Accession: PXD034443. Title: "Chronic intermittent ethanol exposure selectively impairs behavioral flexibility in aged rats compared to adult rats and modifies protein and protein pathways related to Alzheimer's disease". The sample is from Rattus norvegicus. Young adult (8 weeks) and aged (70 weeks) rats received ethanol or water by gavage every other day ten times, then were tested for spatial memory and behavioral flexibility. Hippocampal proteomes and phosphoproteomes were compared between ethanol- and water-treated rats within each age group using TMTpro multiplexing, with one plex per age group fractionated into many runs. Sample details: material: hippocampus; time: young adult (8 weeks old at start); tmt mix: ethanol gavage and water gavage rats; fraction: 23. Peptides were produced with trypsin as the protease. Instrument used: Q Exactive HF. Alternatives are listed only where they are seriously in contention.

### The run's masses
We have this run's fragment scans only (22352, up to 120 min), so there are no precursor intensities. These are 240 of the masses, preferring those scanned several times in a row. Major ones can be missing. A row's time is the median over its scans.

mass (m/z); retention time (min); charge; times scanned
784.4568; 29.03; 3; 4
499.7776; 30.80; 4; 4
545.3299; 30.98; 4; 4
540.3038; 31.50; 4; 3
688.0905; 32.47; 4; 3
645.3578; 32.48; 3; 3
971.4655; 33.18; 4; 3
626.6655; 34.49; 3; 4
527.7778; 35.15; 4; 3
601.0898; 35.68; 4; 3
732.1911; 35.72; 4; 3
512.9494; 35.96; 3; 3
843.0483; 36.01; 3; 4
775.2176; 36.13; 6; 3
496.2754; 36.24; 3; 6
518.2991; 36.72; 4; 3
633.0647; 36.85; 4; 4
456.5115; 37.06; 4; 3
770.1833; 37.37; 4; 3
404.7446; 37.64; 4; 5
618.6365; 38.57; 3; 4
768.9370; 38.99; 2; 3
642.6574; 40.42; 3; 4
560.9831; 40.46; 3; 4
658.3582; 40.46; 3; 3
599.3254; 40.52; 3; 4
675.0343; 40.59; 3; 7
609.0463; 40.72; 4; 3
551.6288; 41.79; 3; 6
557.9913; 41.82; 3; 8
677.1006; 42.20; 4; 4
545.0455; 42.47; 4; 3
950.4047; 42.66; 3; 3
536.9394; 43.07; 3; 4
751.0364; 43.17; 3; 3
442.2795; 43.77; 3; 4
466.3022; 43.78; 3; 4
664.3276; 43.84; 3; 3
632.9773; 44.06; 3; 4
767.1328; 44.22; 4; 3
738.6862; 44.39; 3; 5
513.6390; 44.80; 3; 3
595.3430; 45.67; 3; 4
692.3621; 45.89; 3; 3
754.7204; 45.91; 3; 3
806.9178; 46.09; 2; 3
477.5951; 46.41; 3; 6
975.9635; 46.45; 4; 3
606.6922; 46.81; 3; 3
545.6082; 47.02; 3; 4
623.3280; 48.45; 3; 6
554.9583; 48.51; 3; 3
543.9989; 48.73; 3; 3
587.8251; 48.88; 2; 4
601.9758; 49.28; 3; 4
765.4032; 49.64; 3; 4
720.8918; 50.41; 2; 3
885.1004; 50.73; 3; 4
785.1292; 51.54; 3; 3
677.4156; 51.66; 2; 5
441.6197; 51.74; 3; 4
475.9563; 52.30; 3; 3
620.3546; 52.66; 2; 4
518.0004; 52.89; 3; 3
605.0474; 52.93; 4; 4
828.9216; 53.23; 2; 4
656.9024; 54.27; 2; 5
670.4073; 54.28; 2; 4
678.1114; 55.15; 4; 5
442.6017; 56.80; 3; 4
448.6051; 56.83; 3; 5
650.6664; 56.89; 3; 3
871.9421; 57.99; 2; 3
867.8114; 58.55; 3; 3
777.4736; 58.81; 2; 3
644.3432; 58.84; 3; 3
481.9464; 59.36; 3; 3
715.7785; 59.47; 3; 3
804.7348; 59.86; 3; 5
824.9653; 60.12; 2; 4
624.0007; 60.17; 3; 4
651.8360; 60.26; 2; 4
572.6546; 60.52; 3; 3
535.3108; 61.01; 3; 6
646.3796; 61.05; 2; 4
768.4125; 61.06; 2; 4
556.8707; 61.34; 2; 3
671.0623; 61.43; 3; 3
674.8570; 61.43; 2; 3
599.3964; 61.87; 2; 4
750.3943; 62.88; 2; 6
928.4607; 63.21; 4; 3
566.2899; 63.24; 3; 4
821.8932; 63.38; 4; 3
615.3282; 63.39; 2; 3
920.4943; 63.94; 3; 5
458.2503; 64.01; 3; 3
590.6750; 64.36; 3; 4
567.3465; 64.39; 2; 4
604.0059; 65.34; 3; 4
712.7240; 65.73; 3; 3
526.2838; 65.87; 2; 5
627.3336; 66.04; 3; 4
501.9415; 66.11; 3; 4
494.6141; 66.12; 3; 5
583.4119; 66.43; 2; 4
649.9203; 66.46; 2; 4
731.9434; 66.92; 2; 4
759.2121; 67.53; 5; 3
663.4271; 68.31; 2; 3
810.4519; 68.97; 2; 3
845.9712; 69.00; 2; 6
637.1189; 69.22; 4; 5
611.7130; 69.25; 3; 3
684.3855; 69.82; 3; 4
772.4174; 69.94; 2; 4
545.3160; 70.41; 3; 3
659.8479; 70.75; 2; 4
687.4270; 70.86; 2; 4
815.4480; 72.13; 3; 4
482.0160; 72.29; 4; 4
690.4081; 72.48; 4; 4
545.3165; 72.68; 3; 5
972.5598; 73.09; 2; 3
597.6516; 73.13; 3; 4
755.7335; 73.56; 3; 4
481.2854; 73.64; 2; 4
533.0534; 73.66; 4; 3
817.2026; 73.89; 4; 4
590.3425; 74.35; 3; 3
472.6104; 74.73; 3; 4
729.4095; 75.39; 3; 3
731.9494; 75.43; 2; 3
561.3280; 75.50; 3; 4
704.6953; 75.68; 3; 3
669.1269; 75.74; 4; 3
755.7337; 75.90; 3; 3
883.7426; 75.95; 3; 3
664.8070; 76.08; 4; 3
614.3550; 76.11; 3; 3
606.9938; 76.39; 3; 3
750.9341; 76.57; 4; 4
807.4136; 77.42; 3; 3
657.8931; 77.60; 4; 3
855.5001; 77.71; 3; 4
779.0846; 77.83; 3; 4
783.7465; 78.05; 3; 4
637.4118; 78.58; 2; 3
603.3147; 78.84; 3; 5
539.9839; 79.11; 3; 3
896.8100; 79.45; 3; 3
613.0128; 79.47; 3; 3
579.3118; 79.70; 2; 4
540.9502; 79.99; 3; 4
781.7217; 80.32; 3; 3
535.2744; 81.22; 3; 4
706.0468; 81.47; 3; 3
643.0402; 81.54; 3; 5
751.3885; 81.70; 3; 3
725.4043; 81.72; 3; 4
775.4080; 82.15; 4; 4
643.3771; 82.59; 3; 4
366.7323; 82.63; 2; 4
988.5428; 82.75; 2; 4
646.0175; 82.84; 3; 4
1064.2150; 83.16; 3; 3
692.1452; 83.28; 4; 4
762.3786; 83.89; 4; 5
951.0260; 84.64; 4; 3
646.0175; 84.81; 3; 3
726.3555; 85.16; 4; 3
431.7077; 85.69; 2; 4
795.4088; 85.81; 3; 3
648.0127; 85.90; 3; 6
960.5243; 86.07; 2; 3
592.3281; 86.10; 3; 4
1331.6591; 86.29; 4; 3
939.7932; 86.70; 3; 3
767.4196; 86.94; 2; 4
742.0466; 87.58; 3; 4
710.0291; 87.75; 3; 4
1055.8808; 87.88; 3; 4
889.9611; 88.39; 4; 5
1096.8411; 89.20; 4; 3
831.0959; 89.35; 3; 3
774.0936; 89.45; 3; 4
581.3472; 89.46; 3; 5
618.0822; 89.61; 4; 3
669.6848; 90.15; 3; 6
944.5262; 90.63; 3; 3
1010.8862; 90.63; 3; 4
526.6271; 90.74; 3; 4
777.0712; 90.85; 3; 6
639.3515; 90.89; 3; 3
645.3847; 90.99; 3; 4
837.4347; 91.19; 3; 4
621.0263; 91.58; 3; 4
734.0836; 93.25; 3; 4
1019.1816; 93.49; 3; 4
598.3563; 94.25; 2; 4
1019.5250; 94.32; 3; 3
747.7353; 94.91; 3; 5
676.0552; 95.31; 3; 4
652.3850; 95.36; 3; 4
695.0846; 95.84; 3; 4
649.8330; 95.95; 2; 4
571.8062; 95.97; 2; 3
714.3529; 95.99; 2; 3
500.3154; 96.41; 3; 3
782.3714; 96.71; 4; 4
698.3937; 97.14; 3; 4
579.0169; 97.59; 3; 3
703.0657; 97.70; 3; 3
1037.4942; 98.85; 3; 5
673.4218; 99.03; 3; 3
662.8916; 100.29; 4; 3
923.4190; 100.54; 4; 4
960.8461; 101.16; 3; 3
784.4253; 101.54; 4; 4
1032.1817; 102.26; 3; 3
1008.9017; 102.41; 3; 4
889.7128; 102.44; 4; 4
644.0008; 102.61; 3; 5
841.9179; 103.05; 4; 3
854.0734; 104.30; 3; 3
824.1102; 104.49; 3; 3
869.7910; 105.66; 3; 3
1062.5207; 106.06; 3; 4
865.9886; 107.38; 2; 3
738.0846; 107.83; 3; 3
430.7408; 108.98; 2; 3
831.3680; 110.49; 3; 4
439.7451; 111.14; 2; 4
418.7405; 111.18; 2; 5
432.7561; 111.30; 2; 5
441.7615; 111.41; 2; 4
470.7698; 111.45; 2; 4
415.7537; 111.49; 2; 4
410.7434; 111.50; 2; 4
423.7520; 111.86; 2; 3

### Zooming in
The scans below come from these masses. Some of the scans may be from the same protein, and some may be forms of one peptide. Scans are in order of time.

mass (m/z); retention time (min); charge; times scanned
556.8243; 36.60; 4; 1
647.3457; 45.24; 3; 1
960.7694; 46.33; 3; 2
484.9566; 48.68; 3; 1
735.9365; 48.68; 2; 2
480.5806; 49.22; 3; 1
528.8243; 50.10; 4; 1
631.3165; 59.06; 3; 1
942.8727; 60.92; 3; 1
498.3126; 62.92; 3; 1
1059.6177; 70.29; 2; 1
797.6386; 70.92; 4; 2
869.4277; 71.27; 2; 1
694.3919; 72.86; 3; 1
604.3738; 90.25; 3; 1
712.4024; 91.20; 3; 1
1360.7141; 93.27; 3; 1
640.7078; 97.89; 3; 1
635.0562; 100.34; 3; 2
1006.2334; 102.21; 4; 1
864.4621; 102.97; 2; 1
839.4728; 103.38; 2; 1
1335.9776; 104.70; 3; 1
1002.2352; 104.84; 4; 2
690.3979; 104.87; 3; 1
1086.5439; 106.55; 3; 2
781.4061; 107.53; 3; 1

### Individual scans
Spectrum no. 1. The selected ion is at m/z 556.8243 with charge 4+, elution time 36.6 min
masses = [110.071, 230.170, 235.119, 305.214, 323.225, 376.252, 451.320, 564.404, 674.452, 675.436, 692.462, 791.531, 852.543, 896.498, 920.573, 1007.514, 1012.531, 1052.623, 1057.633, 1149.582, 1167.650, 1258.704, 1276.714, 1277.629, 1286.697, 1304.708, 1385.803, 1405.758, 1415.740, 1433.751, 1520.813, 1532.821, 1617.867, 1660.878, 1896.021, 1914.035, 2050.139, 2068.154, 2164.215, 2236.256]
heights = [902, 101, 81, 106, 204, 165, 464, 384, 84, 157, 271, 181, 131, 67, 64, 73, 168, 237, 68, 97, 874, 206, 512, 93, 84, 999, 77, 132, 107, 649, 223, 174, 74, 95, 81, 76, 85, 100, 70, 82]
Plausible peptides:
#1 (tmtpro)-K(tmtpro)DAEN(deam)HEVQLK(tmtpro)	0.99
Annotation: y1 at 451.320 | y2 at 564.404 | y3 at 692.462 | y4 at 791.531 | y5 at 920.573 | y6 at 1057.633 | b2 at 852.543 | b4 at 1052.623 | b5 at 1167.650 | b6 at 1304.708 | b7 at 1433.751 | b8 at 1532.821 | b9 at 1660.878 | y3-H2O at 674.452 | y3-NH3 at 675.436 | b6-H2O at 1286.697 | b7-H2O at 1415.740 | a6 at 1276.714 | a7 at 1405.758 | imm H at 110.071 | whole tag at 305.214

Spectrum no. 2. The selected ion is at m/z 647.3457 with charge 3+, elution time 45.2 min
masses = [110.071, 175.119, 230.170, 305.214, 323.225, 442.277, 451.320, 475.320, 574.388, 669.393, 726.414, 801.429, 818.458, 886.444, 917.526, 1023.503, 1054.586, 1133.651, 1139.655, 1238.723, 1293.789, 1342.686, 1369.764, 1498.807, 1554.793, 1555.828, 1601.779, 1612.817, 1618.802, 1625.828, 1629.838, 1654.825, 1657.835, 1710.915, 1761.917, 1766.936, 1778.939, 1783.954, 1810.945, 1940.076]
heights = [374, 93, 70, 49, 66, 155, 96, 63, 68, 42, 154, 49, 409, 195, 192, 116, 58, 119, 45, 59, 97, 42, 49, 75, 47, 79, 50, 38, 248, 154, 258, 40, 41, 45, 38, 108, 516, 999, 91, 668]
Plausible peptides:
#1 (tmtpro)-GIVEDVHC(cam)GSMK(tmtpro)	0.99
Annotation: y1 at 451.320 | y3 at 669.393 | y4 at 726.414 | y5 at 886.444 | y6 at 1023.503 | b2 at 475.320 | b3 at 574.388 | b5 at 818.458 | b6 at 917.526 | b7 at 1054.586 | imm H at 110.071 | whole tag at 305.214
Probable co-eluting peptide: (tmtpro)-SGK(tmtpro)EEVMEGPLR [z=3] - y1 at 175.119 | y4 at 442.277 | y7 at 801.429 | b5 at 1139.655 | b6 at 1238.723 | b7 at 1369.764 | b8 at 1498.807 | b9 at 1555.828

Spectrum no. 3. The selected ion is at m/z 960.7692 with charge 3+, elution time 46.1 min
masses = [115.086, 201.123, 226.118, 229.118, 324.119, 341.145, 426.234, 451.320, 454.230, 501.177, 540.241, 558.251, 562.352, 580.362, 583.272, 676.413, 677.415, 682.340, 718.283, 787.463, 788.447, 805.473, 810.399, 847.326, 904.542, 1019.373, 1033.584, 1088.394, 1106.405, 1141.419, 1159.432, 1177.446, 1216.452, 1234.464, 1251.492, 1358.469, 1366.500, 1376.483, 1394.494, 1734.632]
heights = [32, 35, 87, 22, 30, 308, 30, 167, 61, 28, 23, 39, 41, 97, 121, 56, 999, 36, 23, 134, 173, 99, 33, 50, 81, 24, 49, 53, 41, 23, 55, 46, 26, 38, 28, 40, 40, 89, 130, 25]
Plausible peptides:
#1 PSGTSQC(cam)EDGSAGC(cam)PQDLEVQPEK(tmtpro)	0.99
Annotation: y1 at 451.320 | y2 at 580.362 | y3 at 677.415 | y4 at 805.473 | y5 at 904.542 | y6 at 1033.584 | b6 at 558.251 | b7 at 718.283 | b8 at 847.326 | b10 at 1019.373 | b11 at 1106.405 | b12 at 1177.446 | b13 at 1234.464 | b14 at 1394.494 | b17 at 1734.632 | y2-H2O at 562.352 | y4-H2O at 787.463 | y4-NH3 at 788.447 | b6-H2O at 540.241 | b11-H2O at 1088.394 | b12-H2O at 1159.432 | b13-H2O at 1216.452 | b14-H2O at 1376.483 | a14 at 1366.500 | internal DL-CO at 201.123 | internal PQ at 226.118 | internal DL at 229.118 | internal PQD at 341.145 | internal PQDL at 454.230 | internal C(cam)PQD at 501.177 | internal PQDLE at 583.272 | internal PQDLEV at 682.340

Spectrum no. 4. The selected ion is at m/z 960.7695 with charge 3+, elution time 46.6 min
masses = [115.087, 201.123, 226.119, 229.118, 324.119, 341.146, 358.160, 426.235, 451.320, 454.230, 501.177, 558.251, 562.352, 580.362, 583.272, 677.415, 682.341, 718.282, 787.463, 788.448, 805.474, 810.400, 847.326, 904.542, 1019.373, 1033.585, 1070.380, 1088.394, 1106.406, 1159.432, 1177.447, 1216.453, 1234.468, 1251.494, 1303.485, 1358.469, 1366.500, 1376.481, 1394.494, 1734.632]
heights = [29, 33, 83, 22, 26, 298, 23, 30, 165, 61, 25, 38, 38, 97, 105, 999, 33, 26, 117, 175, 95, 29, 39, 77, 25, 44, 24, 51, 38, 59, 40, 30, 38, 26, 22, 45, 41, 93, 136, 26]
Same precursor as scan 3 and at about the same time. The peaks in common include that scan's b14, b17, y1, y2, y3, y4, y5 and y6.
Plausible peptides:
#1 PSGTSQC(cam)EDGSAGC(cam)PQDLEVQPEK(tmtpro)	0.99
Annotation: y1 at 451.320 | y2 at 580.362 | y3 at 677.415 | y4 at 805.474 | y5 at 904.542 | y6 at 1033.585 | b6 at 558.251 | b7 at 718.282 | b8 at 847.326 | b10 at 1019.373 | b11 at 1106.406 | b12 at 1177.447 | b13 at 1234.468 | b14 at 1394.494 | b17 at 1734.632 | y2-H2O at 562.352 | y4-H2O at 787.463 | y4-NH3 at 788.448 | b11-H2O at 1088.394 | b12-H2O at 1159.432 | b13-H2O at 1216.453 | b14-H2O at 1376.481 | a14 at 1366.500 | internal DL-CO at 201.123 | internal PQ at 226.119 | internal DL at 229.118 | internal PQD at 341.146 | internal DLE at 358.160 | internal PQDL at 454.230 | internal C(cam)PQD at 501.177 | internal PQDLE at 583.272 | internal PQDLEV at 682.341

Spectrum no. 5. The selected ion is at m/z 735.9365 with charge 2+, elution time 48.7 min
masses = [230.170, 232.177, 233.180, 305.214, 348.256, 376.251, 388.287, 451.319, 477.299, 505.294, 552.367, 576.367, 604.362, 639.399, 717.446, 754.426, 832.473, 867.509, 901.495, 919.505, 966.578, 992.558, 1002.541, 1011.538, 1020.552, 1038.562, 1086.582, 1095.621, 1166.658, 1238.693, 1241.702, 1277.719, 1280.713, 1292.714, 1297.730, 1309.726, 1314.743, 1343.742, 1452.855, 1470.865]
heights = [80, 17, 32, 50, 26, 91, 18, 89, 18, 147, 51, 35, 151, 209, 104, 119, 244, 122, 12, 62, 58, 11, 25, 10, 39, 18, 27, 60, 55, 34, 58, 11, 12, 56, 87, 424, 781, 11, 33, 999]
Plausible peptides:
#1 (tmtpro)-AEVLDSTK(tmtpro)	0.99
Annotation: y1 at 451.319 | y2 at 552.367 | y3 at 639.399 | y4 at 754.426 | y5 at 867.509 | y6 at 966.578 | y7 at 1095.621 | b1 at 376.251 | b2 at 505.294 | b3 at 604.362 | b4 at 717.446 | b5 at 832.473 | b6 at 919.505 | b7 at 1020.552 | b6-H2O at 901.495 | b7-H2O at 1002.541 | a1 at 348.256 | a2 at 477.299 | a3 at 576.367 | a7 at 992.558 | precursor at 1470.865 | whole tag at 305.214

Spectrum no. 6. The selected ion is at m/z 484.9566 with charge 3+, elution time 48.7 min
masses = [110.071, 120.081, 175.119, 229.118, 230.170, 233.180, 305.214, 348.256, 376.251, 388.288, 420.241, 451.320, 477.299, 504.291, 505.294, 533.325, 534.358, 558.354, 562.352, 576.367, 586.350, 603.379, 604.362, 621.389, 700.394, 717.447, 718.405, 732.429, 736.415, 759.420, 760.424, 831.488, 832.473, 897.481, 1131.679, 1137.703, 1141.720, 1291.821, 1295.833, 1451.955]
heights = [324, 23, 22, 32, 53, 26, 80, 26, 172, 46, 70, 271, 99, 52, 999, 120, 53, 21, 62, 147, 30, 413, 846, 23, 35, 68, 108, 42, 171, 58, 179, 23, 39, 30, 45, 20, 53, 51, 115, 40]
Against scan 5, the neutral mass is about 18.01 Da lighter. The peaks in common include that scan's b1, b2, b3, b4, b5 and y1. Moved by the same mass: that scan's y2 to 534.358, y3 to 621.389, y4 to 736.415.
Plausible peptides:
#1 (tmtpro)-AEVLDST(-h2o)K(tmtpro)	0.80
#2 (tmtpro)-AEVLDS(-h2o)TK(tmtpro)	0.05
The doubt is over which residue is modified.
Annotation for the leading candidate: y1 at 451.320 | y2 at 534.358 | y3 at 621.389 | y4 at 736.415 | b1 at 376.251 | b2 at 505.294 | b3 at 604.362 | b4 at 717.447 | b5 at 832.473 | y3-H2O at 603.379 | y4-H2O at 718.405 | y5-H2O at 831.488 | b3-H2O at 586.350 | a1 at 348.256 | a2 at 477.299 | a3 at 576.367 | internal EV at 229.118 | whole tag at 305.214

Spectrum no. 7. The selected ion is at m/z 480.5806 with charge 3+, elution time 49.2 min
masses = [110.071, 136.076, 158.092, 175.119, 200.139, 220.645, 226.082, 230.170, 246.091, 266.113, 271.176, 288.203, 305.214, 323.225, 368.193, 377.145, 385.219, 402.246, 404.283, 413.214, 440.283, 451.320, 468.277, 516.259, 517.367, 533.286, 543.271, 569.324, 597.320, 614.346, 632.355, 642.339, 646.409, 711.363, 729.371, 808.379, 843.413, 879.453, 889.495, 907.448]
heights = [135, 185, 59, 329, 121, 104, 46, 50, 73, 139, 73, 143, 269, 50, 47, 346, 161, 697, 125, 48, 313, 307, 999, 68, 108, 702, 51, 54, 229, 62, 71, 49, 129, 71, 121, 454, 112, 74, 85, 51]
Plausible peptides:
#1 (tmtpro)-YM(ox)IVDEGHR	0.90
Annotation: y1 at 175.119 | y7²⁺ at 413.214 | b1 at 468.277 | y1-NH3 at 158.092 | y7-NH3 at 808.379 | a1 at 440.283 | imm H at 110.071 | imm Y at 136.076 | whole tag at 305.214

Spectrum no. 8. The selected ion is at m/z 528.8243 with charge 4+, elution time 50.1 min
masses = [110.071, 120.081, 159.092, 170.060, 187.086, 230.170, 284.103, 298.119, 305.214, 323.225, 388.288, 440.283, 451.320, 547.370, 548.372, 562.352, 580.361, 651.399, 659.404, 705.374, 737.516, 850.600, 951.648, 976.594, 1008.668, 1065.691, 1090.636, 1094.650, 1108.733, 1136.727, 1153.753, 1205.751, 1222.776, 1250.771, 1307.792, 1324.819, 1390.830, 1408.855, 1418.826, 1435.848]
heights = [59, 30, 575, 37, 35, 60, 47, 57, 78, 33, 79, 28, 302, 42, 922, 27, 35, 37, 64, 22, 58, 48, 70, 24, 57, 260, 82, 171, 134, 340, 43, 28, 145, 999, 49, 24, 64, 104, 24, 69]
Plausible peptides:
#1 (tmtpro)-K(tmtpro)LTGGANWQPK(tmtpro)	0.99
Annotation: y1 at 451.320 | y2 at 548.372 | b1 at 737.516 | b2 at 850.600 | b3 at 951.648 | b4 at 1008.668 | b5 at 1065.691 | b6 at 1136.727 | b7 at 1250.771 | y3-NH3 at 659.404 | a6 at 1108.733 | a7 at 1222.776 | imm W at 159.092 | whole tag at 305.214

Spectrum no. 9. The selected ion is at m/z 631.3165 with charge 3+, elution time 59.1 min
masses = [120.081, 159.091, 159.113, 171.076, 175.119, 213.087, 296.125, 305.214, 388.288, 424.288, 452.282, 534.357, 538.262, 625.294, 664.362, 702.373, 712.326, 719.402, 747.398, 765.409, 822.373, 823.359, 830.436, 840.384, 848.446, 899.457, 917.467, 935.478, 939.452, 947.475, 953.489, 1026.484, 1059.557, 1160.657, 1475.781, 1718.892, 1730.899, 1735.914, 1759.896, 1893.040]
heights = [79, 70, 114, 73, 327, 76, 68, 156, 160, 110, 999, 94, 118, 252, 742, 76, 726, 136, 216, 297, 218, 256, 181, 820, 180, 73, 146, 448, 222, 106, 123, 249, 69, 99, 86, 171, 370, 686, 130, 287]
Plausible peptides:
#1 (tmtpro)-FPDTTSVQSSSFER	0.99
Annotation: y1 at 175.119 | y4 at 538.262 | y5 at 625.294 | y6 at 712.326 | y7 at 840.384 | y8 at 939.452 | y9 at 1026.484 | b1 at 452.282 | b3 at 664.362 | b4 at 765.409 | b6 at 953.489 | y7-H2O at 822.373 | y7-NH3 at 823.359 | b4-H2O at 747.398 | b5-H2O at 848.446 | b6-H2O at 935.478 | a1 at 424.288 | internal PD at 213.087 | imm F at 120.081 | whole tag at 305.214

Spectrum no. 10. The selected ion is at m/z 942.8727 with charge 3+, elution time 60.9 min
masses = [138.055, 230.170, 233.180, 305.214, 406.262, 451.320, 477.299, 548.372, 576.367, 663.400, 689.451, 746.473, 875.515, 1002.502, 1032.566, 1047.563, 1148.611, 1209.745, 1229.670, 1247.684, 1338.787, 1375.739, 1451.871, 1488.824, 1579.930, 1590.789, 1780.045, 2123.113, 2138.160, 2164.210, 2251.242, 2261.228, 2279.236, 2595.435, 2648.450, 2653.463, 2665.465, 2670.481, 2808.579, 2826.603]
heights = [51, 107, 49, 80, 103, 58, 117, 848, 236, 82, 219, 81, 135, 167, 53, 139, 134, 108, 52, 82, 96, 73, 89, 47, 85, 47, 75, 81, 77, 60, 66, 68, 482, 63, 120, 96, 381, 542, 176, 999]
Plausible peptides:
#1 (tmtpro)-TAVLGEGDTVQLENK(tmtpro)DPK(tmtpro)	0.99
Annotation: y1 at 451.320 | y2 at 548.372 | y3 at 663.400 | y5 at 1209.745 | y6 at 1338.787 | y7 at 1451.871 | y8 at 1579.930 | y10 at 1780.045 | y14 at 2138.160 | y15 at 2251.242 | b1 at 406.262 | b2 at 477.299 | b3 at 576.367 | b4 at 689.451 | b5 at 746.473 | b6 at 875.515 | b8 at 1047.563 | b9 at 1148.611 | b10 at 1247.684 | b11 at 1375.739 | b12 at 1488.824 | b15 at 2164.210 | b16 at 2279.236 | y13-NH3²⁺ at 1032.566 | b10-H2O at 1229.670 | b16-H2O at 2261.228 | precursor at 2826.603 | whole tag at 305.214

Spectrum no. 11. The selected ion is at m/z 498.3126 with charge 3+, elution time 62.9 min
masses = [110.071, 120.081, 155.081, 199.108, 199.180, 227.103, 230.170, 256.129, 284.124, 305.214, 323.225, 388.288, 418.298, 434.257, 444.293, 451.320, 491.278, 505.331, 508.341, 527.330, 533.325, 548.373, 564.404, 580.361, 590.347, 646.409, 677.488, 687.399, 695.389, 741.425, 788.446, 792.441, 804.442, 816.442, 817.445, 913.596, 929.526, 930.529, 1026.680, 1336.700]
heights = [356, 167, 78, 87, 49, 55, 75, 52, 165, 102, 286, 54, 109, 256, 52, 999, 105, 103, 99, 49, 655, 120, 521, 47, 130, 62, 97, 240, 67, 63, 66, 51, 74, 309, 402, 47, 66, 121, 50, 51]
Plausible peptides:
#1 (tmtpro)-EVPGELIK(tmtpro)	0.99
Annotation: y1 at 451.320 | y2 at 564.404 | y3 at 677.488 | b1 at 434.257 | b2 at 533.325 | b4 at 687.399 | b5 at 816.442 | b6 at 929.526 | a2 at 505.331 | a5 at 788.446 | internal PG at 155.081 | internal PGE at 284.124 | whole tag at 305.214

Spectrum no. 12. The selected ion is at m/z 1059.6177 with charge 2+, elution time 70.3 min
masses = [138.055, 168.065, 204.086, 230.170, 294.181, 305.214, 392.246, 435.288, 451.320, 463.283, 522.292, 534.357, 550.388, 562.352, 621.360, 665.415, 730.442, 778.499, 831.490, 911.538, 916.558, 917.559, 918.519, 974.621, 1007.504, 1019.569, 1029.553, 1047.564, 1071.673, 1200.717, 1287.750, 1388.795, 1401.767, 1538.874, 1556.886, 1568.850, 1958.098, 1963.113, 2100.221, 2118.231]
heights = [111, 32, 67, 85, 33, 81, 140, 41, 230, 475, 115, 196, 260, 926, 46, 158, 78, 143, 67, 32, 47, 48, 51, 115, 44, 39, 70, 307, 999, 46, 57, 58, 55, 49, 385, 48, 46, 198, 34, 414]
Plausible peptides:
#1 (tmtpro)-SAVPATSEPPVLDVK(tmtpro)	0.99
Annotation: y1 at 451.320 | y2 at 550.388 | y3 at 665.415 | y4 at 778.499 | y6 at 974.621 | y7 at 1071.673 | y8 at 1200.717 | y9 at 1287.750 | y10 at 1388.795 | y12 at 1556.886 | b1 at 392.246 | b2 at 463.283 | b3 at 562.352 | b5 at 730.442 | b6 at 831.490 | b7 at 918.519 | b8 at 1047.564 | b13 at 1568.850 | y12-H2O at 1538.874 | b8-H2O at 1029.553 | a2 at 435.288 | a3 at 534.357 | a8 at 1019.569 | precursor at 2118.231 | internal PPV at 294.181 | internal PPVLD at 522.292 | internal PPVLDV at 621.360 | whole tag at 305.214

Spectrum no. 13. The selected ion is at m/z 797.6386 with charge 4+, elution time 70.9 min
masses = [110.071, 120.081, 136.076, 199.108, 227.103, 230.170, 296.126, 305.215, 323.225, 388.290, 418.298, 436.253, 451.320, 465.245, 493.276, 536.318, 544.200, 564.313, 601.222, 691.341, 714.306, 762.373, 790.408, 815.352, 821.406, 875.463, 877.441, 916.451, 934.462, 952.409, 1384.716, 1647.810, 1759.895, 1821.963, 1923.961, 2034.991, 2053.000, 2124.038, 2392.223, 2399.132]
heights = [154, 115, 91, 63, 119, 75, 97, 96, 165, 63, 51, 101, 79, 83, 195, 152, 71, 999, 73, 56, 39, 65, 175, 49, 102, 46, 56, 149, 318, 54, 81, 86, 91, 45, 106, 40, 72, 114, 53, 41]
Plausible peptides:
#1 (tmtpro)-MGAPESGMAEYLFDK(tmtpro)HTLGHGDES	0.99
Annotation: y5 at 544.200 | y6 at 601.222 | y7 at 714.306 | y8 at 815.352 | y9 at 952.409 | y10 at 1384.716 | y13 at 1759.895 | b1 at 436.253 | b2 at 493.276 | b3 at 564.313 | b5 at 790.408 | b6 at 877.441 | b7 at 934.462 | b7-H2O at 916.451 | a3 at 536.318 | internal PE-CO at 199.108 | internal PE at 227.103 | imm H at 110.071 | imm F at 120.081 | imm Y at 136.076 | whole tag at 305.215

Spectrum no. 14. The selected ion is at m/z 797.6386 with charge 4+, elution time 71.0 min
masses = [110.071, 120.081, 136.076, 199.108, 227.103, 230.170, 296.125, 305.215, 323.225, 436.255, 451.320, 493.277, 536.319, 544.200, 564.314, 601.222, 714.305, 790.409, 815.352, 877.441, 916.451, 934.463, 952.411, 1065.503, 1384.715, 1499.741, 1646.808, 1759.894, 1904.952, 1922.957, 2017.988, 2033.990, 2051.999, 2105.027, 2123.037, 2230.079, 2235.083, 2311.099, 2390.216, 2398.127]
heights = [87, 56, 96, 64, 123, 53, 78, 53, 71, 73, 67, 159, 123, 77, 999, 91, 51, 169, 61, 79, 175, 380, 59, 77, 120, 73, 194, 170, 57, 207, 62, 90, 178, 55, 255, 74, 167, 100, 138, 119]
The same precursor as scan 13 and at about the same time. Recurring here: that scan's b7, y5, y6, y7, y8, y9, y10 and y13.
Plausible peptides:
#1 (tmtpro)-MGAPESGMAEYLFDK(tmtpro)HTLGHGDES	0.99
Annotation: y5 at 544.200 | y6 at 601.222 | y7 at 714.305 | y8 at 815.352 | y9 at 952.411 | y10 at 1384.715 | y11 at 1499.741 | y12 at 1646.808 | y13 at 1759.894 | y14 at 1922.957 | y15 at 2051.999 | y16 at 2123.037 | y18 at 2311.099 | y19 at 2398.127 | b1 at 436.255 | b2 at 493.277 | b3 at 564.314 | b5 at 790.409 | b6 at 877.441 | b7 at 934.463 | b8 at 1065.503 | y14-H2O at 1904.952 | y15-H2O at 2033.990 | y16-H2O at 2105.027 | b7-H2O at 916.451 | a3 at 536.319 | internal PE-CO at 199.108 | internal PE at 227.103 | imm H at 110.071 | imm F at 120.081 | imm Y at 136.076 | whole tag at 305.215

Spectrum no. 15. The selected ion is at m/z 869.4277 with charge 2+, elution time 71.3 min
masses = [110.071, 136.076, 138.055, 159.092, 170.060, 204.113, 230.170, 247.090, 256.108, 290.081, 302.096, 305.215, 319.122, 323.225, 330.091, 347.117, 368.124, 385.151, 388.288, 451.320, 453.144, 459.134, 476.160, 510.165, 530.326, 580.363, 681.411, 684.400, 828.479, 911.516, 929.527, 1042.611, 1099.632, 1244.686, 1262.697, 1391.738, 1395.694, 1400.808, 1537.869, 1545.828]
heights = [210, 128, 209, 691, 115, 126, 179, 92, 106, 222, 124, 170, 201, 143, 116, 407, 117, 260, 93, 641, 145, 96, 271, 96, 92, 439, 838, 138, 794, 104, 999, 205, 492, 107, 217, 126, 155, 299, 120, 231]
Plausible peptides:
#1 WC(cam)EYGLTFTEK(tmtpro)	0.99
Annotation: y1 at 451.320 | y2 at 580.363 | y3 at 681.411 | y4 at 828.479 | y5 at 929.527 | y6 at 1042.611 | y7 at 1099.632 | y8 at 1262.697 | y9 at 1391.738 | b2 at 347.117 | b3 at 476.160 | y5-H2O at 911.516 | y8-H2O at 1244.686 | a2 at 319.122 | internal C(cam)E at 290.081 | internal C(cam)EY at 453.144 | internal C(cam)EYG at 510.165 | imm Y at 136.076 | imm W at 159.092 | whole tag at 305.215

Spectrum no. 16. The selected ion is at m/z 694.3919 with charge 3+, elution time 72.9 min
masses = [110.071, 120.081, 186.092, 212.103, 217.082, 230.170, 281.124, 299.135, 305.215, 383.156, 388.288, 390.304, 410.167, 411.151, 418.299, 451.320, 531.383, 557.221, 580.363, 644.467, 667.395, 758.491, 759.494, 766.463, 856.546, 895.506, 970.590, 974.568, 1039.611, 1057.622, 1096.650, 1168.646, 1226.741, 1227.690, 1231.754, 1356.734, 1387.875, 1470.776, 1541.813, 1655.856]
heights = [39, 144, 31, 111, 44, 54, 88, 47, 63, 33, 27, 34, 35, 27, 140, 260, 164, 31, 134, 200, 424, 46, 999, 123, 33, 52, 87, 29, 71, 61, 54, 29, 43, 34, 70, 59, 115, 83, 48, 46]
Plausible peptides:
#1 (tmtpro)-ILLDPNSEEVSEK(tmtpro)	0.99
Annotation: y1 at 451.320 | y2 at 580.363 | y3 at 667.395 | y4 at 766.463 | y5 at 895.506 | b1 at 418.299 | b2 at 531.383 | b3 at 644.467 | b4 at 759.494 | b5 at 856.546 | b6 at 970.590 | b7 at 1057.622 | b7-H2O at 1039.611 | b8-H2O at 1168.646 | a1 at 390.304 | internal PN at 212.103 | internal SE at 217.082 | internal PNS-H2O at 281.124 | internal PNS at 299.135 | internal PNSEE at 557.221 | whole tag at 305.215

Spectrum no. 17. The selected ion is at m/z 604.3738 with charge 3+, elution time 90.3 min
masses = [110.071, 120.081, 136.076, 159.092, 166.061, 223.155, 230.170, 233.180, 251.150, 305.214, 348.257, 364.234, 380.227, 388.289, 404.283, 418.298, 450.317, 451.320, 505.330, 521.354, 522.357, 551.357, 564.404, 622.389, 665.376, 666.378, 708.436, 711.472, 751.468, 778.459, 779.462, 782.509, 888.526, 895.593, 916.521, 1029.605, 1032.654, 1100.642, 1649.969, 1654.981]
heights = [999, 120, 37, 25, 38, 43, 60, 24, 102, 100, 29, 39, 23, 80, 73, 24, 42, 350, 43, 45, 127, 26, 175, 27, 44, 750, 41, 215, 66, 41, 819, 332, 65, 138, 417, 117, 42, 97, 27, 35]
Plausible peptides:
#1 (tmtpro)-VFDIHLAFLK(tmtpro)	0.99
Annotation: y1 at 451.320 | y2 at 564.404 | y3 at 711.472 | y4 at 782.509 | y5 at 895.593 | y6 at 1032.654 | b1 at 404.283 | b3 at 666.378 | b4 at 779.462 | b5 at 916.521 | b6 at 1029.605 | b7 at 1100.642 | a4 at 751.468 | a5 at 888.526 | internal IH-CO at 223.155 | internal IH at 251.150 | internal IHL at 364.234 | imm H at 110.071 | imm F at 120.081 | whole tag at 305.214

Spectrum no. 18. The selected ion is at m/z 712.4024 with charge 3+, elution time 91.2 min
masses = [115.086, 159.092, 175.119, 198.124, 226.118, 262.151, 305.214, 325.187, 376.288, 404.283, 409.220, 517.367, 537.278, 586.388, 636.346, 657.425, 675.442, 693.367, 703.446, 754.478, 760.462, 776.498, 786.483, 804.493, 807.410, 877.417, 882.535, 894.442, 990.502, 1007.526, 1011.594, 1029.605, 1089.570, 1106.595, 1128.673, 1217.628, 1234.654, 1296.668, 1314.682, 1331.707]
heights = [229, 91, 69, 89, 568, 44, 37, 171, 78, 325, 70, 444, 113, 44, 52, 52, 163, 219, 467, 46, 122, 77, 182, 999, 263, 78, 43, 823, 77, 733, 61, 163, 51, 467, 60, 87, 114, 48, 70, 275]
Plausible peptides:
#1 (tmtpro)-VLWTPQVLSNGVQFSR	0.99
Annotation: y1 at 175.119 | y2 at 262.151 | y3 at 409.220 | y4 at 537.278 | y5 at 636.346 | y6 at 693.367 | y7 at 807.410 | y8 at 894.442 | y9 at 1007.526 | y10 at 1106.595 | y11 at 1234.654 | y12 at 1331.707 | b1 at 404.283 | b2 at 517.367 | b3 at 703.446 | b4 at 804.493 | b6 at 1029.605 | b7 at 1128.673 | y8-NH3 at 877.417 | y9-NH3 at 990.502 | y10-NH3 at 1089.570 | y11-NH3 at 1217.628 | y12-NH3 at 1314.682 | b4-H2O at 786.483 | b6-H2O at 1011.594 | a1 at 376.288 | a4 at 776.498 | internal PQ-CO at 198.124 | internal PQ at 226.118 | internal PQV at 325.187 | imm W at 159.092 | whole tag at 305.214

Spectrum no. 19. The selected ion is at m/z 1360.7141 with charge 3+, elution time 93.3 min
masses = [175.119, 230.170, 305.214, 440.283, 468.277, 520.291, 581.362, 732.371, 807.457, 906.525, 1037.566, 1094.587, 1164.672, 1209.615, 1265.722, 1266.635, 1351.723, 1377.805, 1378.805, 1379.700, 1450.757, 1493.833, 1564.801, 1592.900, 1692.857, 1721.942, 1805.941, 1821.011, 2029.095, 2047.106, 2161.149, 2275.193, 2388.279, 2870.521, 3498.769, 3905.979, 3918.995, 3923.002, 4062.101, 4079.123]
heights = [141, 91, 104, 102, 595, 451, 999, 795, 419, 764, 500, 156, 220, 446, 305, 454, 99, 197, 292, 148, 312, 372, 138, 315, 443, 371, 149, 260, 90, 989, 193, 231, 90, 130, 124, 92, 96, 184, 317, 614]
Plausible peptides:
#1 (tmtpro)-YLPEVMGDGLANQINNPEVEVDITK(tmtpro)PDMTIR	0.99
Annotation: y1 at 175.119 | y4 at 520.291 | y6 at 732.371 | y7 at 1164.672 | y8 at 1265.722 | y9 at 1378.805 | y10 at 1493.833 | y11 at 1592.900 | y12 at 1721.942 | y13 at 1821.011 | y15 at 2047.106 | y16 at 2161.149 | y17 at 2275.193 | y18 at 2388.279 | b1 at 468.277 | b2 at 581.362 | b4 at 807.457 | b5 at 906.525 | b6 at 1037.566 | b7 at 1094.587 | b8 at 1209.615 | b9 at 1266.635 | b11 at 1450.757 | b12 at 1564.801 | b13 at 1692.857 | b14 at 1805.941 | y15-H2O at 2029.095 | a1 at 440.283 | whole tag at 305.214

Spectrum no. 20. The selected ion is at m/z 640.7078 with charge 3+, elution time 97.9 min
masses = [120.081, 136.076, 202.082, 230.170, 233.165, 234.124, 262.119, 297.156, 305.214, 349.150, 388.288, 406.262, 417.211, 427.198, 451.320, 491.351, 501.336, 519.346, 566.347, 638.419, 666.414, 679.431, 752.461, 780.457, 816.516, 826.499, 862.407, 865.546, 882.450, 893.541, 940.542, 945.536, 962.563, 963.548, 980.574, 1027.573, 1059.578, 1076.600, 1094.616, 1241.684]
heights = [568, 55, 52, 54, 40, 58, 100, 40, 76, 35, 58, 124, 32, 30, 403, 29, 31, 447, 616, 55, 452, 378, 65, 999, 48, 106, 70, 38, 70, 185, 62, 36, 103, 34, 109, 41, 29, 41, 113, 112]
Plausible peptides:
#1 (tmtpro)-TLFNLSNFLDK(tmtpro)	0.99
Annotation: y1 at 451.320 | y2 at 566.347 | y3 at 679.431 | y4 at 826.499 | y5 at 940.542 | y6 at 1027.573 | b1 at 406.262 | b2 at 519.346 | b3 at 666.414 | b4 at 780.457 | b5 at 893.541 | b6 at 980.574 | b7 at 1094.616 | b8 at 1241.684 | b2-H2O at 501.336 | b6-H2O at 962.563 | b6-NH3 at 963.548 | b7-H2O at 1076.600 | a2 at 491.351 | a3 at 638.419 | a4 at 752.461 | a5 at 865.546 | internal SN at 202.082 | internal FN-CO at 234.124 | internal FN at 262.119 | internal SNF at 349.150 | imm F at 120.081 | whole tag at 305.214

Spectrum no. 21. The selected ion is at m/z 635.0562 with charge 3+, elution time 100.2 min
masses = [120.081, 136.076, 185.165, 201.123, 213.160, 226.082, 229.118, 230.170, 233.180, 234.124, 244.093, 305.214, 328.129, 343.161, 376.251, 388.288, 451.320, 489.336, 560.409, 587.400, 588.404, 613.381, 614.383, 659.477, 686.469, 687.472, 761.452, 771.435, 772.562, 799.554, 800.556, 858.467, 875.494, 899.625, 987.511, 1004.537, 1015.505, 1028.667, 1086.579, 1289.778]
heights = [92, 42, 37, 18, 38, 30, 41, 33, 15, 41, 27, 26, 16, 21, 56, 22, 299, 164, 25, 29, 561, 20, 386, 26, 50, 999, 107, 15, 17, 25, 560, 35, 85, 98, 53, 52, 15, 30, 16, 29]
Plausible peptides:
#1 (tmtpro)-ALVVLVENFYK(tmtpro)	0.99
Annotation: y1 at 451.320 | y2 at 614.383 | y3 at 761.452 | y4 at 875.494 | y5 at 1004.537 | b1 at 376.251 | b2 at 489.336 | b3 at 588.404 | b4 at 687.472 | b5 at 800.556 | b6 at 899.625 | b7 at 1028.667 | b9 at 1289.778 | y4-NH3 at 858.467 | y5-NH3 at 987.511 | y6-NH3 at 1086.579 | a3 at 560.409 | a4 at 659.477 | a5 at 772.562 | internal LV-CO at 185.165 | internal VE-CO at 201.123 | internal LV at 213.160 | internal EN-H2O at 226.082 | internal VE at 229.118 | internal EN at 244.093 | internal VEN at 343.161 | imm F at 120.081 | imm Y at 136.076 | whole tag at 305.214

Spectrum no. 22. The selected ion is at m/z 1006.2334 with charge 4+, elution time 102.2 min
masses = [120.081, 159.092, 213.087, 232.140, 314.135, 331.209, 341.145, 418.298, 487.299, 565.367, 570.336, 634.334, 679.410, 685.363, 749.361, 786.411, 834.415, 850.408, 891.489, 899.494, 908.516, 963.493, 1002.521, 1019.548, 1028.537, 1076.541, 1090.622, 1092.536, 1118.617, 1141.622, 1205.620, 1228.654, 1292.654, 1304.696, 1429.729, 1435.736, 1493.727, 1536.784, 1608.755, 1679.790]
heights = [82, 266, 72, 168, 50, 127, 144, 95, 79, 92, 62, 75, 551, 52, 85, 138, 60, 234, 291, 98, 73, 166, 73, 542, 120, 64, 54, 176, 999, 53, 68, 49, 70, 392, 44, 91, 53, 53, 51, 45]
Plausible peptides:
#1 (tmtpro)-IFNPDQVWMTETIGDSGFADSNSLEITDM(ox)GVVGR	0.99
Annotation: y2 at 232.140 | y3 at 331.209 | y5 at 487.299 | y6 at 634.334 | y7 at 749.361 | y8 at 850.408 | y9 at 963.493 | y10 at 1092.536 | y11 at 1205.620 | y12 at 1292.654 | y14 at 1493.727 | y15 at 1608.755 | y16 at 1679.790 | b1 at 418.298 | b2 at 565.367 | b3 at 679.410 | b5 at 891.489 | b6 at 1019.548 | b7 at 1118.617 | b8 at 1304.696 | b9 at 1435.736 | b10 at 1536.784 | y6-CH4SO at 570.336 | y7-CH4SO at 685.363 | y8-CH4SO at 786.411 | y9-CH4SO at 899.494 | y10-CH4SO at 1028.537 | y11-CH4SO at 1141.622 | y12-CH4SO at 1228.654 | y14-CH4SO at 1429.729 | b6-NH3 at 1002.521 | a7 at 1090.622 | internal PD at 213.087 | internal PDQ at 341.145 | imm F at 120.081 | imm W at 159.092

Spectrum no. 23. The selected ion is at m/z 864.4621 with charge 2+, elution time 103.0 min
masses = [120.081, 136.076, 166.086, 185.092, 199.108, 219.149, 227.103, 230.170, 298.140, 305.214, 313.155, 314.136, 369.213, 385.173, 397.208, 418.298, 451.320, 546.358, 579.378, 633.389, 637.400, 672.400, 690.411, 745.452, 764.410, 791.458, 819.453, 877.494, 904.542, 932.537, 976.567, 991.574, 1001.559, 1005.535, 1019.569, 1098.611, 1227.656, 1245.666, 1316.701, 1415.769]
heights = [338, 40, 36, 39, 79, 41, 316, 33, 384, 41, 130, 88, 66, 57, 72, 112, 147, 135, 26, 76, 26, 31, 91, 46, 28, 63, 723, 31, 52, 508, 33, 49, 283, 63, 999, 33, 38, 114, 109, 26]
Plausible peptides:
#1 (tmtpro)-LQSGELSPEAVFF	0.99
Annotation: y1 at 166.086 | y2 at 313.155 | b1 at 418.298 | b2 at 546.358 | b3 at 633.389 | b4 at 690.411 | b5 at 819.453 | b6 at 932.537 | b7 at 1019.569 | b9 at 1245.666 | b10 at 1316.701 | b11 at 1415.769 | b4-H2O at 672.400 | b7-H2O at 1001.559 | b8-H2O at 1098.611 | b9-H2O at 1227.656 | a5 at 791.458 | a6 at 904.542 | a7 at 991.574 | internal SP at 185.092 | internal PE-CO at 199.108 | internal PE at 227.103 | internal PEA at 298.140 | internal SPE at 314.136 | internal SPEA at 385.173 | internal PEAV at 397.208 | imm F at 120.081 | whole tag at 305.214

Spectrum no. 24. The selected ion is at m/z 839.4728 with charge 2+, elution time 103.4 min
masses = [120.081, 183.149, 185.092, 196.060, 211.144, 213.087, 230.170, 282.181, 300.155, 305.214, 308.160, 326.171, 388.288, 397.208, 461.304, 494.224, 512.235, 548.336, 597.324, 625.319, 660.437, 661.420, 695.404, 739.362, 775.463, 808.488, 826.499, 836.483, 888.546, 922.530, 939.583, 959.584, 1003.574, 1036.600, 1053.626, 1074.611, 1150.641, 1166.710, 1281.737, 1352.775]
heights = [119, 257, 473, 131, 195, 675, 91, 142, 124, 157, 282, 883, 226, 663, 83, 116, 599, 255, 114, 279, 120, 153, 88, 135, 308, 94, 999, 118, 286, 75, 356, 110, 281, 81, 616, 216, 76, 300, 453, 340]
Plausible peptides:
#1 DPLADLNIK(tmtpro)DFL	0.99
Annotation: y4 at 826.499 | y5 at 939.583 | y6 at 1053.626 | y7 at 1166.710 | y8 at 1281.737 | y9 at 1352.775 | b2 at 213.087 | b3 at 326.171 | b4 at 397.208 | b5 at 512.235 | b6 at 625.319 | b7 at 739.362 | y4-H2O at 808.488 | y6-NH3 at 1036.600 | b3-H2O at 308.160 | b5-H2O at 494.224 | a2 at 185.092 | a6 at 597.324 | internal PL-CO at 183.149 | internal PL at 211.144 | internal PLA at 282.181 | internal LAD at 300.155 | internal K(tmtpro)D at 548.336 | internal NIK(tmtpro) at 660.437 | internal IK(tmtpro)D at 661.420 | internal K(tmtpro)DF at 695.404 | internal NIK(tmtpro)D at 775.463 | imm F at 120.081 | whole tag at 305.214

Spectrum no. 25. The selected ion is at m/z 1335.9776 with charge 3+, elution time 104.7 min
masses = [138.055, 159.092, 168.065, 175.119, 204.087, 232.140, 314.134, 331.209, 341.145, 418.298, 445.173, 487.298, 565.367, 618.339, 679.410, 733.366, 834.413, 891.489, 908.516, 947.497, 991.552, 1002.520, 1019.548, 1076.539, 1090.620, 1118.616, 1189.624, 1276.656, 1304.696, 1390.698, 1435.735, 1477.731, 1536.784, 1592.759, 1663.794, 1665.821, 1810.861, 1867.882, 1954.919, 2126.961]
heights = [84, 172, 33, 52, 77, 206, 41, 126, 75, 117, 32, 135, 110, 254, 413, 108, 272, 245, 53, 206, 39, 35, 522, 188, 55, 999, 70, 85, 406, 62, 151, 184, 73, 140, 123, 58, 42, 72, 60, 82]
Against scan 22, the neutral mass is about 15.99 Da lighter. Recurring here: scan 22's b6, b7, b8, b9, b10, y2, y3 and y5. Shifted by that mass: scan 22's y6 to 618.339, y7 to 733.366, y8 to 834.413, y9 to 947.497, y10 to 1076.539.
Plausible peptides:
#1 (tmtpro)-IFNPDQVWMTETIGDSGFADSNSLEITDMGVVGR	0.99
Annotation: y1 at 175.119 | y2 at 232.140 | y3 at 331.209 | y5 at 487.298 | y6 at 618.339 | y7 at 733.366 | y8 at 834.413 | y9 at 947.497 | y10 at 1076.539 | y11 at 1189.624 | y12 at 1276.656 | y13 at 1390.698 | y14 at 1477.731 | y15 at 1592.759 | y16 at 1663.794 | y17 at 1810.861 | y18 at 1867.882 | y19 at 1954.919 | y21 at 2126.961 | b1 at 418.298 | b2 at 565.367 | b3 at 679.410 | b5 at 891.489 | b6 at 1019.548 | b7 at 1118.616 | b8 at 1304.696 | b9 at 1435.735 | b10 at 1536.784 | b11 at 1665.821 | b6-NH3 at 1002.520 | a6 at 991.552 | a7 at 1090.620 | internal PDQ at 341.145 | imm W at 159.092

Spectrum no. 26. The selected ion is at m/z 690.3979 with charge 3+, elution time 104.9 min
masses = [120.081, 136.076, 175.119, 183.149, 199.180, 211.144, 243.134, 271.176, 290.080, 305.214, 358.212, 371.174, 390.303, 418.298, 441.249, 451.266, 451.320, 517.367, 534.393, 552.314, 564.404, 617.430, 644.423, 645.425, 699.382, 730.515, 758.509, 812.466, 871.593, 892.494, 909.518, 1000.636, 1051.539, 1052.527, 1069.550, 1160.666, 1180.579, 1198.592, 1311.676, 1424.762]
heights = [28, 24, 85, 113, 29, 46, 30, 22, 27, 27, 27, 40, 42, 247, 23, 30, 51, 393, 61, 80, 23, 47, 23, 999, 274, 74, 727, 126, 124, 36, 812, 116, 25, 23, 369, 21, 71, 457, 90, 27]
Plausible peptides:
#1 (tmtpro)-LVQLIEC(cam)PIFTYLR	0.99
Annotation: y1 at 175.119 | y3 at 451.266 | y4 at 552.314 | y5 at 699.382 | y6 at 812.466 | y7 at 909.518 | y8 at 1069.550 | y9 at 1198.592 | y10 at 1311.676 | y11 at 1424.762 | b1 at 418.298 | b2 at 517.367 | b3 at 645.425 | b4 at 758.509 | b5 at 871.593 | b6 at 1000.636 | b7 at 1160.666 | y2-NH3 at 271.176 | y7-NH3 at 892.494 | y8-H2O at 1051.539 | y8-NH3 at 1052.527 | y9-H2O at 1180.579 | a1 at 390.303 | a3 at 617.430 | a4 at 730.515 | internal PI-CO at 183.149 | internal PI at 211.144 | internal IE at 243.134 | internal EC(cam) at 290.080 | internal PIF at 358.212 | internal C(cam)PI at 371.174 | imm F at 120.081 | imm Y at 136.076 | whole tag at 305.214

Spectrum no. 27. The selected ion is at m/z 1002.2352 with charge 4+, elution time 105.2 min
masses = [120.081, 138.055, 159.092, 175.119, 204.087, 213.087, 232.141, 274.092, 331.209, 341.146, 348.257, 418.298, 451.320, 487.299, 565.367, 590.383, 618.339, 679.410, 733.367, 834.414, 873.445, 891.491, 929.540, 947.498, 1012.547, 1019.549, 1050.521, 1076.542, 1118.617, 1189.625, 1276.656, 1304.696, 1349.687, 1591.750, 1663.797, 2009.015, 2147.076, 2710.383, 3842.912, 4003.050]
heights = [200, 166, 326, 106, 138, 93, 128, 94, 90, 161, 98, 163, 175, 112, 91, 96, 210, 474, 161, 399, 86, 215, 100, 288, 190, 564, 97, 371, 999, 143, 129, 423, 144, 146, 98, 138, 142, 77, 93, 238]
The same neutral mass as scan 25, in a different charge state and at about the same time. Shared peaks include that scan's y6, y7, y8, y9, y10, y11, y12 and y16.
Plausible peptides:
#1 (tmtpro)-IFNPDQVWMTETIGDSGFADSNSLEITDMGVVGR	0.99
Annotation: y1 at 175.119 | y2 at 232.141 | y3 at 331.209 | y5 at 487.299 | y6 at 618.339 | y7 at 733.367 | y8 at 834.414 | y9 at 947.498 | y10 at 1076.542 | y11 at 1189.625 | y12 at 1276.656 | y16 at 1663.797 | b1 at 418.298 | b2 at 565.367 | b3 at 679.410 | b5 at 891.491 | b6 at 1019.549 | b7 at 1118.617 | b8 at 1304.696 | internal PD at 213.087 | internal PDQ at 341.146 | imm F at 120.081 | imm W at 159.092

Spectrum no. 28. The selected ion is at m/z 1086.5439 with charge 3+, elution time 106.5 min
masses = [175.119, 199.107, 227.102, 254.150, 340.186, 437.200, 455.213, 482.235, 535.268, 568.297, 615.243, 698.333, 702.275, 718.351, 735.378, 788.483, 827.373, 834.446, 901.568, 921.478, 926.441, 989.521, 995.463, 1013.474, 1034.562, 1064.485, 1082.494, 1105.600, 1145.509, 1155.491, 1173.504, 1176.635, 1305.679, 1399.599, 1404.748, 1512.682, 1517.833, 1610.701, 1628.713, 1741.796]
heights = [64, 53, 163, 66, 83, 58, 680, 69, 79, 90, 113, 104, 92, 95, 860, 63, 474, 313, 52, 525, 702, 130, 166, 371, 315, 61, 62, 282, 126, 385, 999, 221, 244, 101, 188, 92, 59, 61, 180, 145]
Plausible peptides:
#1 (tmtpro)-DDYEVSC(cam)PELDLLVEAALSVPGVYGSR	0.99
Annotation: y1 at 175.119 | y4 at 482.235 | y7 at 735.378 | y8 at 834.446 | y9 at 921.478 | y10 at 1034.562 | y11 at 1105.600 | y12 at 1176.635 | y13 at 1305.679 | y14 at 1404.748 | y15 at 1517.833 | b2 at 535.268 | b3 at 698.333 | b4 at 827.373 | b5 at 926.441 | b6 at 1013.474 | b7 at 1173.504 | b9 at 1399.599 | b10 at 1512.682 | y7-NH3 at 718.351 | b6-H2O at 995.463 | b7-H2O at 1155.491 | a7 at 1145.509 | internal PE-CO at 199.107 | internal PE at 227.102 | internal VPG at 254.150 | internal PEL at 340.186 | internal PELD at 455.213 | internal PELDL at 568.297

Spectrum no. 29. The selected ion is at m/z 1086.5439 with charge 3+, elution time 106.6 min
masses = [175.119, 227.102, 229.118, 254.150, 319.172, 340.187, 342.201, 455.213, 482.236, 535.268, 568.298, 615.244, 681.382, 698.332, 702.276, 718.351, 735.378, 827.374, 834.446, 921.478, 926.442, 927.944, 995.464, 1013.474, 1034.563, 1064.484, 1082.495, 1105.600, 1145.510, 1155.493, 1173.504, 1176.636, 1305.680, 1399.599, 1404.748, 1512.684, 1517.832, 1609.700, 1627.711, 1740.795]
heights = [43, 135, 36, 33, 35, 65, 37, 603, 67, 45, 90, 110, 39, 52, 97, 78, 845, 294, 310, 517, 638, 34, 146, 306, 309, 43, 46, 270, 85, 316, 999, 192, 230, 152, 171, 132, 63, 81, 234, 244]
The same precursor as scan 28 and at about the same time. The peaks in common include that scan's y8, y9, y10, y11, y12, y13, y14 and y15.
Plausible peptides:
#1 (tmtpro)-DDYEVSC(cam)PELDLLVEAALSVPGVYGSR	0.99
Annotation: y1 at 175.119 | y3 at 319.172 | y4 at 482.236 | y7 at 735.378 | y8 at 834.446 | y9 at 921.478 | y10 at 1034.563 | y11 at 1105.600 | y12 at 1176.636 | y13 at 1305.680 | y14 at 1404.748 | y15 at 1517.832 | b2 at 535.268 | b3 at 698.332 | b4 at 827.374 | b5 at 926.442 | b6 at 1013.474 | b7 at 1173.504 | b9 at 1399.599 | b10 at 1512.684 | b11 at 1627.711 | b12 at 1740.795 | y7-NH3 at 718.351 | b6-H2O at 995.464 | b7-H2O at 1155.493 | b11-H2O at 1609.700 | a7 at 1145.510 | internal PE at 227.102 | internal EV at 229.118 | internal VPG at 254.150 | internal PEL at 340.187 | internal LDL at 342.201 | internal PELD at 455.213 | internal PELDL at 568.298 | internal PELDLL at 681.382

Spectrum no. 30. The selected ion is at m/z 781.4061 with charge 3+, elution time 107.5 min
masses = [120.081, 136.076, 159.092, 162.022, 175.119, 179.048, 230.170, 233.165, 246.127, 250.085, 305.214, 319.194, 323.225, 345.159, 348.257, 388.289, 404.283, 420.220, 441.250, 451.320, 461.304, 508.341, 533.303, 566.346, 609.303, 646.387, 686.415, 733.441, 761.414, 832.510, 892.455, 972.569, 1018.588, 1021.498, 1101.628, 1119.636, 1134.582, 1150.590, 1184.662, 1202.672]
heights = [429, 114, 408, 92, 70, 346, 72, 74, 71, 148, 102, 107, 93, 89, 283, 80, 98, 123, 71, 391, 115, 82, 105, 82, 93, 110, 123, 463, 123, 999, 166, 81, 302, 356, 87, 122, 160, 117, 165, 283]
Plausible peptides:
#1 (tmtpro)-VLSEVWTTLSGVSGVC(cam)LAC(cam)	0.90
Annotation: y1 at 179.048 | y2 at 250.085 | b1 at 404.283 | b4 at 733.441 | b5 at 832.510 | b6 at 1018.588 | b7 at 1119.636 | y3-H2O at 345.159 | b7-H2O at 1101.628 | b8-H2O at 1202.672 | imm W at 159.092 | whole tag at 305.214

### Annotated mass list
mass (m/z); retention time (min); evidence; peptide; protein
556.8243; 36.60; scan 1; (tmtpro)-K(tmtpro)DAEN(deam)HEVQLK(tmtpro); Nudc
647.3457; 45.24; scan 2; (tmtpro)-GIVEDVHC(cam)GSMK(tmtpro); Smarca2
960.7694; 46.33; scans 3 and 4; PSGTSQC(cam)EDGSAGC(cam)PQDLEVQPEK(tmtpro); Cbs
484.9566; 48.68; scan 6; (tmtpro)-AEVLDST(-h2o)K(tmtpro) (site uncertain); Uqcrfs1
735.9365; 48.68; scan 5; (tmtpro)-AEVLDSTK(tmtpro); Uqcrfs1
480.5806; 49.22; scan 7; (tmtpro)-YM(ox)IVDEGHR; Smarca2
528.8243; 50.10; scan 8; (tmtpro)-K(tmtpro)LTGGANWQPK(tmtpro); Snap91
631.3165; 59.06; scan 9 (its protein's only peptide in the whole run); (tmtpro)-FPDTTSVQSSSFER; Sltm (rests on one peptide)
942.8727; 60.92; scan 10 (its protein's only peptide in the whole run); (tmtpro)-TAVLGEGDTVQLENK(tmtpro)DPK(tmtpro); Pir (rests on one peptide)
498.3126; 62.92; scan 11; (tmtpro)-EVPGELIK(tmtpro); Dock11
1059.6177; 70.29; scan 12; (tmtpro)-SAVPATSEPPVLDVK(tmtpro); Uqcrfs1
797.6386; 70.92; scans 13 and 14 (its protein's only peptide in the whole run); (tmtpro)-MGAPESGMAEYLFDK(tmtpro)HTLGHGDES; Fth1 (rests on one peptide)
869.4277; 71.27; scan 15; WC(cam)EYGLTFTEK(tmtpro); Vdac2
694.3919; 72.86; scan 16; (tmtpro)-ILLDPNSEEVSEK(tmtpro); Smarca2
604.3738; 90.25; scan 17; (tmtpro)-VFDIHLAFLK(tmtpro); Dock11
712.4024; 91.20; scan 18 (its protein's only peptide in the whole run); (tmtpro)-VLWTPQVLSNGVQFSR; Galm (rests on one peptide)
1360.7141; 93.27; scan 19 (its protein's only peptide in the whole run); (tmtpro)-YLPEVMGDGLANQINNPEVEVDITK(tmtpro)PDMTIR; Gpc1 (rests on one peptide)
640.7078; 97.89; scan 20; (tmtpro)-TLFNLSNFLDK(tmtpro); Snap91 (or a close relative)
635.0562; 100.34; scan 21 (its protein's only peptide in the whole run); (tmtpro)-ALVVLVENFYK(tmtpro); S100a16 (rests on one peptide)
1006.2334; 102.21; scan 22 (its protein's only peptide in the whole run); (tmtpro)-IFNPDQVWMTETIGDSGFADSNSLEITDM(ox)GVVGR; Adcyap1r1 (or a close relative) (rests on one peptide)
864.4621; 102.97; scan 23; (tmtpro)-LQSGELSPEAVFF; Faah
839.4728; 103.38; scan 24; DPLADLNIK(tmtpro)DFL; Snap91
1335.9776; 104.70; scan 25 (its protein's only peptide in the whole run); (tmtpro)-IFNPDQVWMTETIGDSGFADSNSLEITDMGVVGR; Adcyap1r1 (or a close relative) (rests on one peptide)
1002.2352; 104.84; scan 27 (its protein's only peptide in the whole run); (tmtpro)-IFNPDQVWMTETIGDSGFADSNSLEITDMGVVGR; Adcyap1r1 (or a close relative) (rests on one peptide)
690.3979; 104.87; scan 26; (tmtpro)-LVQLIEC(cam)PIFTYLR; Vac14
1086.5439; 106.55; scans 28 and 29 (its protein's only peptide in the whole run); (tmtpro)-DDYEVSC(cam)PELDLLVEAALSVPGVYGSR; Galk1 (rests on one peptide)
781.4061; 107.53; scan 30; (tmtpro)-VLSEVWTTLSGVSGVC(cam)LAC(cam); Faah

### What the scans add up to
- Scans 2, 7 and 16: 3 peptides of SWI/SNF related, matrix associated, actin dependent regulator of chromatin, subfamily a, member 2 (Smarca2, E9PTG1). These scans cover residues 84-95, 667-679 and 854-862 of its 1597 residues.
- Scans 5, 6 and 12: 2 peptides of Cytochrome b-c1 complex subunit Rieske, mitochondrial (Uqcrfs1, P20788). These scans cover residues 32-46 and 94-101 of its 274 residues.
- Scans 8, 20 and 24: 3 peptides of Clathrin coat assembly protein AP180 (Snap91, Q05140). These scans cover residues 102-112, 800-810 and 904-915 of its 915 residues. 1 of the peptides could also come from a close relative.
- Scans 11 and 17: 2 peptides of Dedicator of cytokinesis 11 (Dock11, A0A0G2JV16). These scans cover residues 844-851 and 1449-1458 of its 2086 residues.
- Scans 23 and 30: 2 peptides of Fatty-acid amide hydrolase 1 (Faah, P97612). These scans cover residues 2-20 and 86-98 of its 579 residues.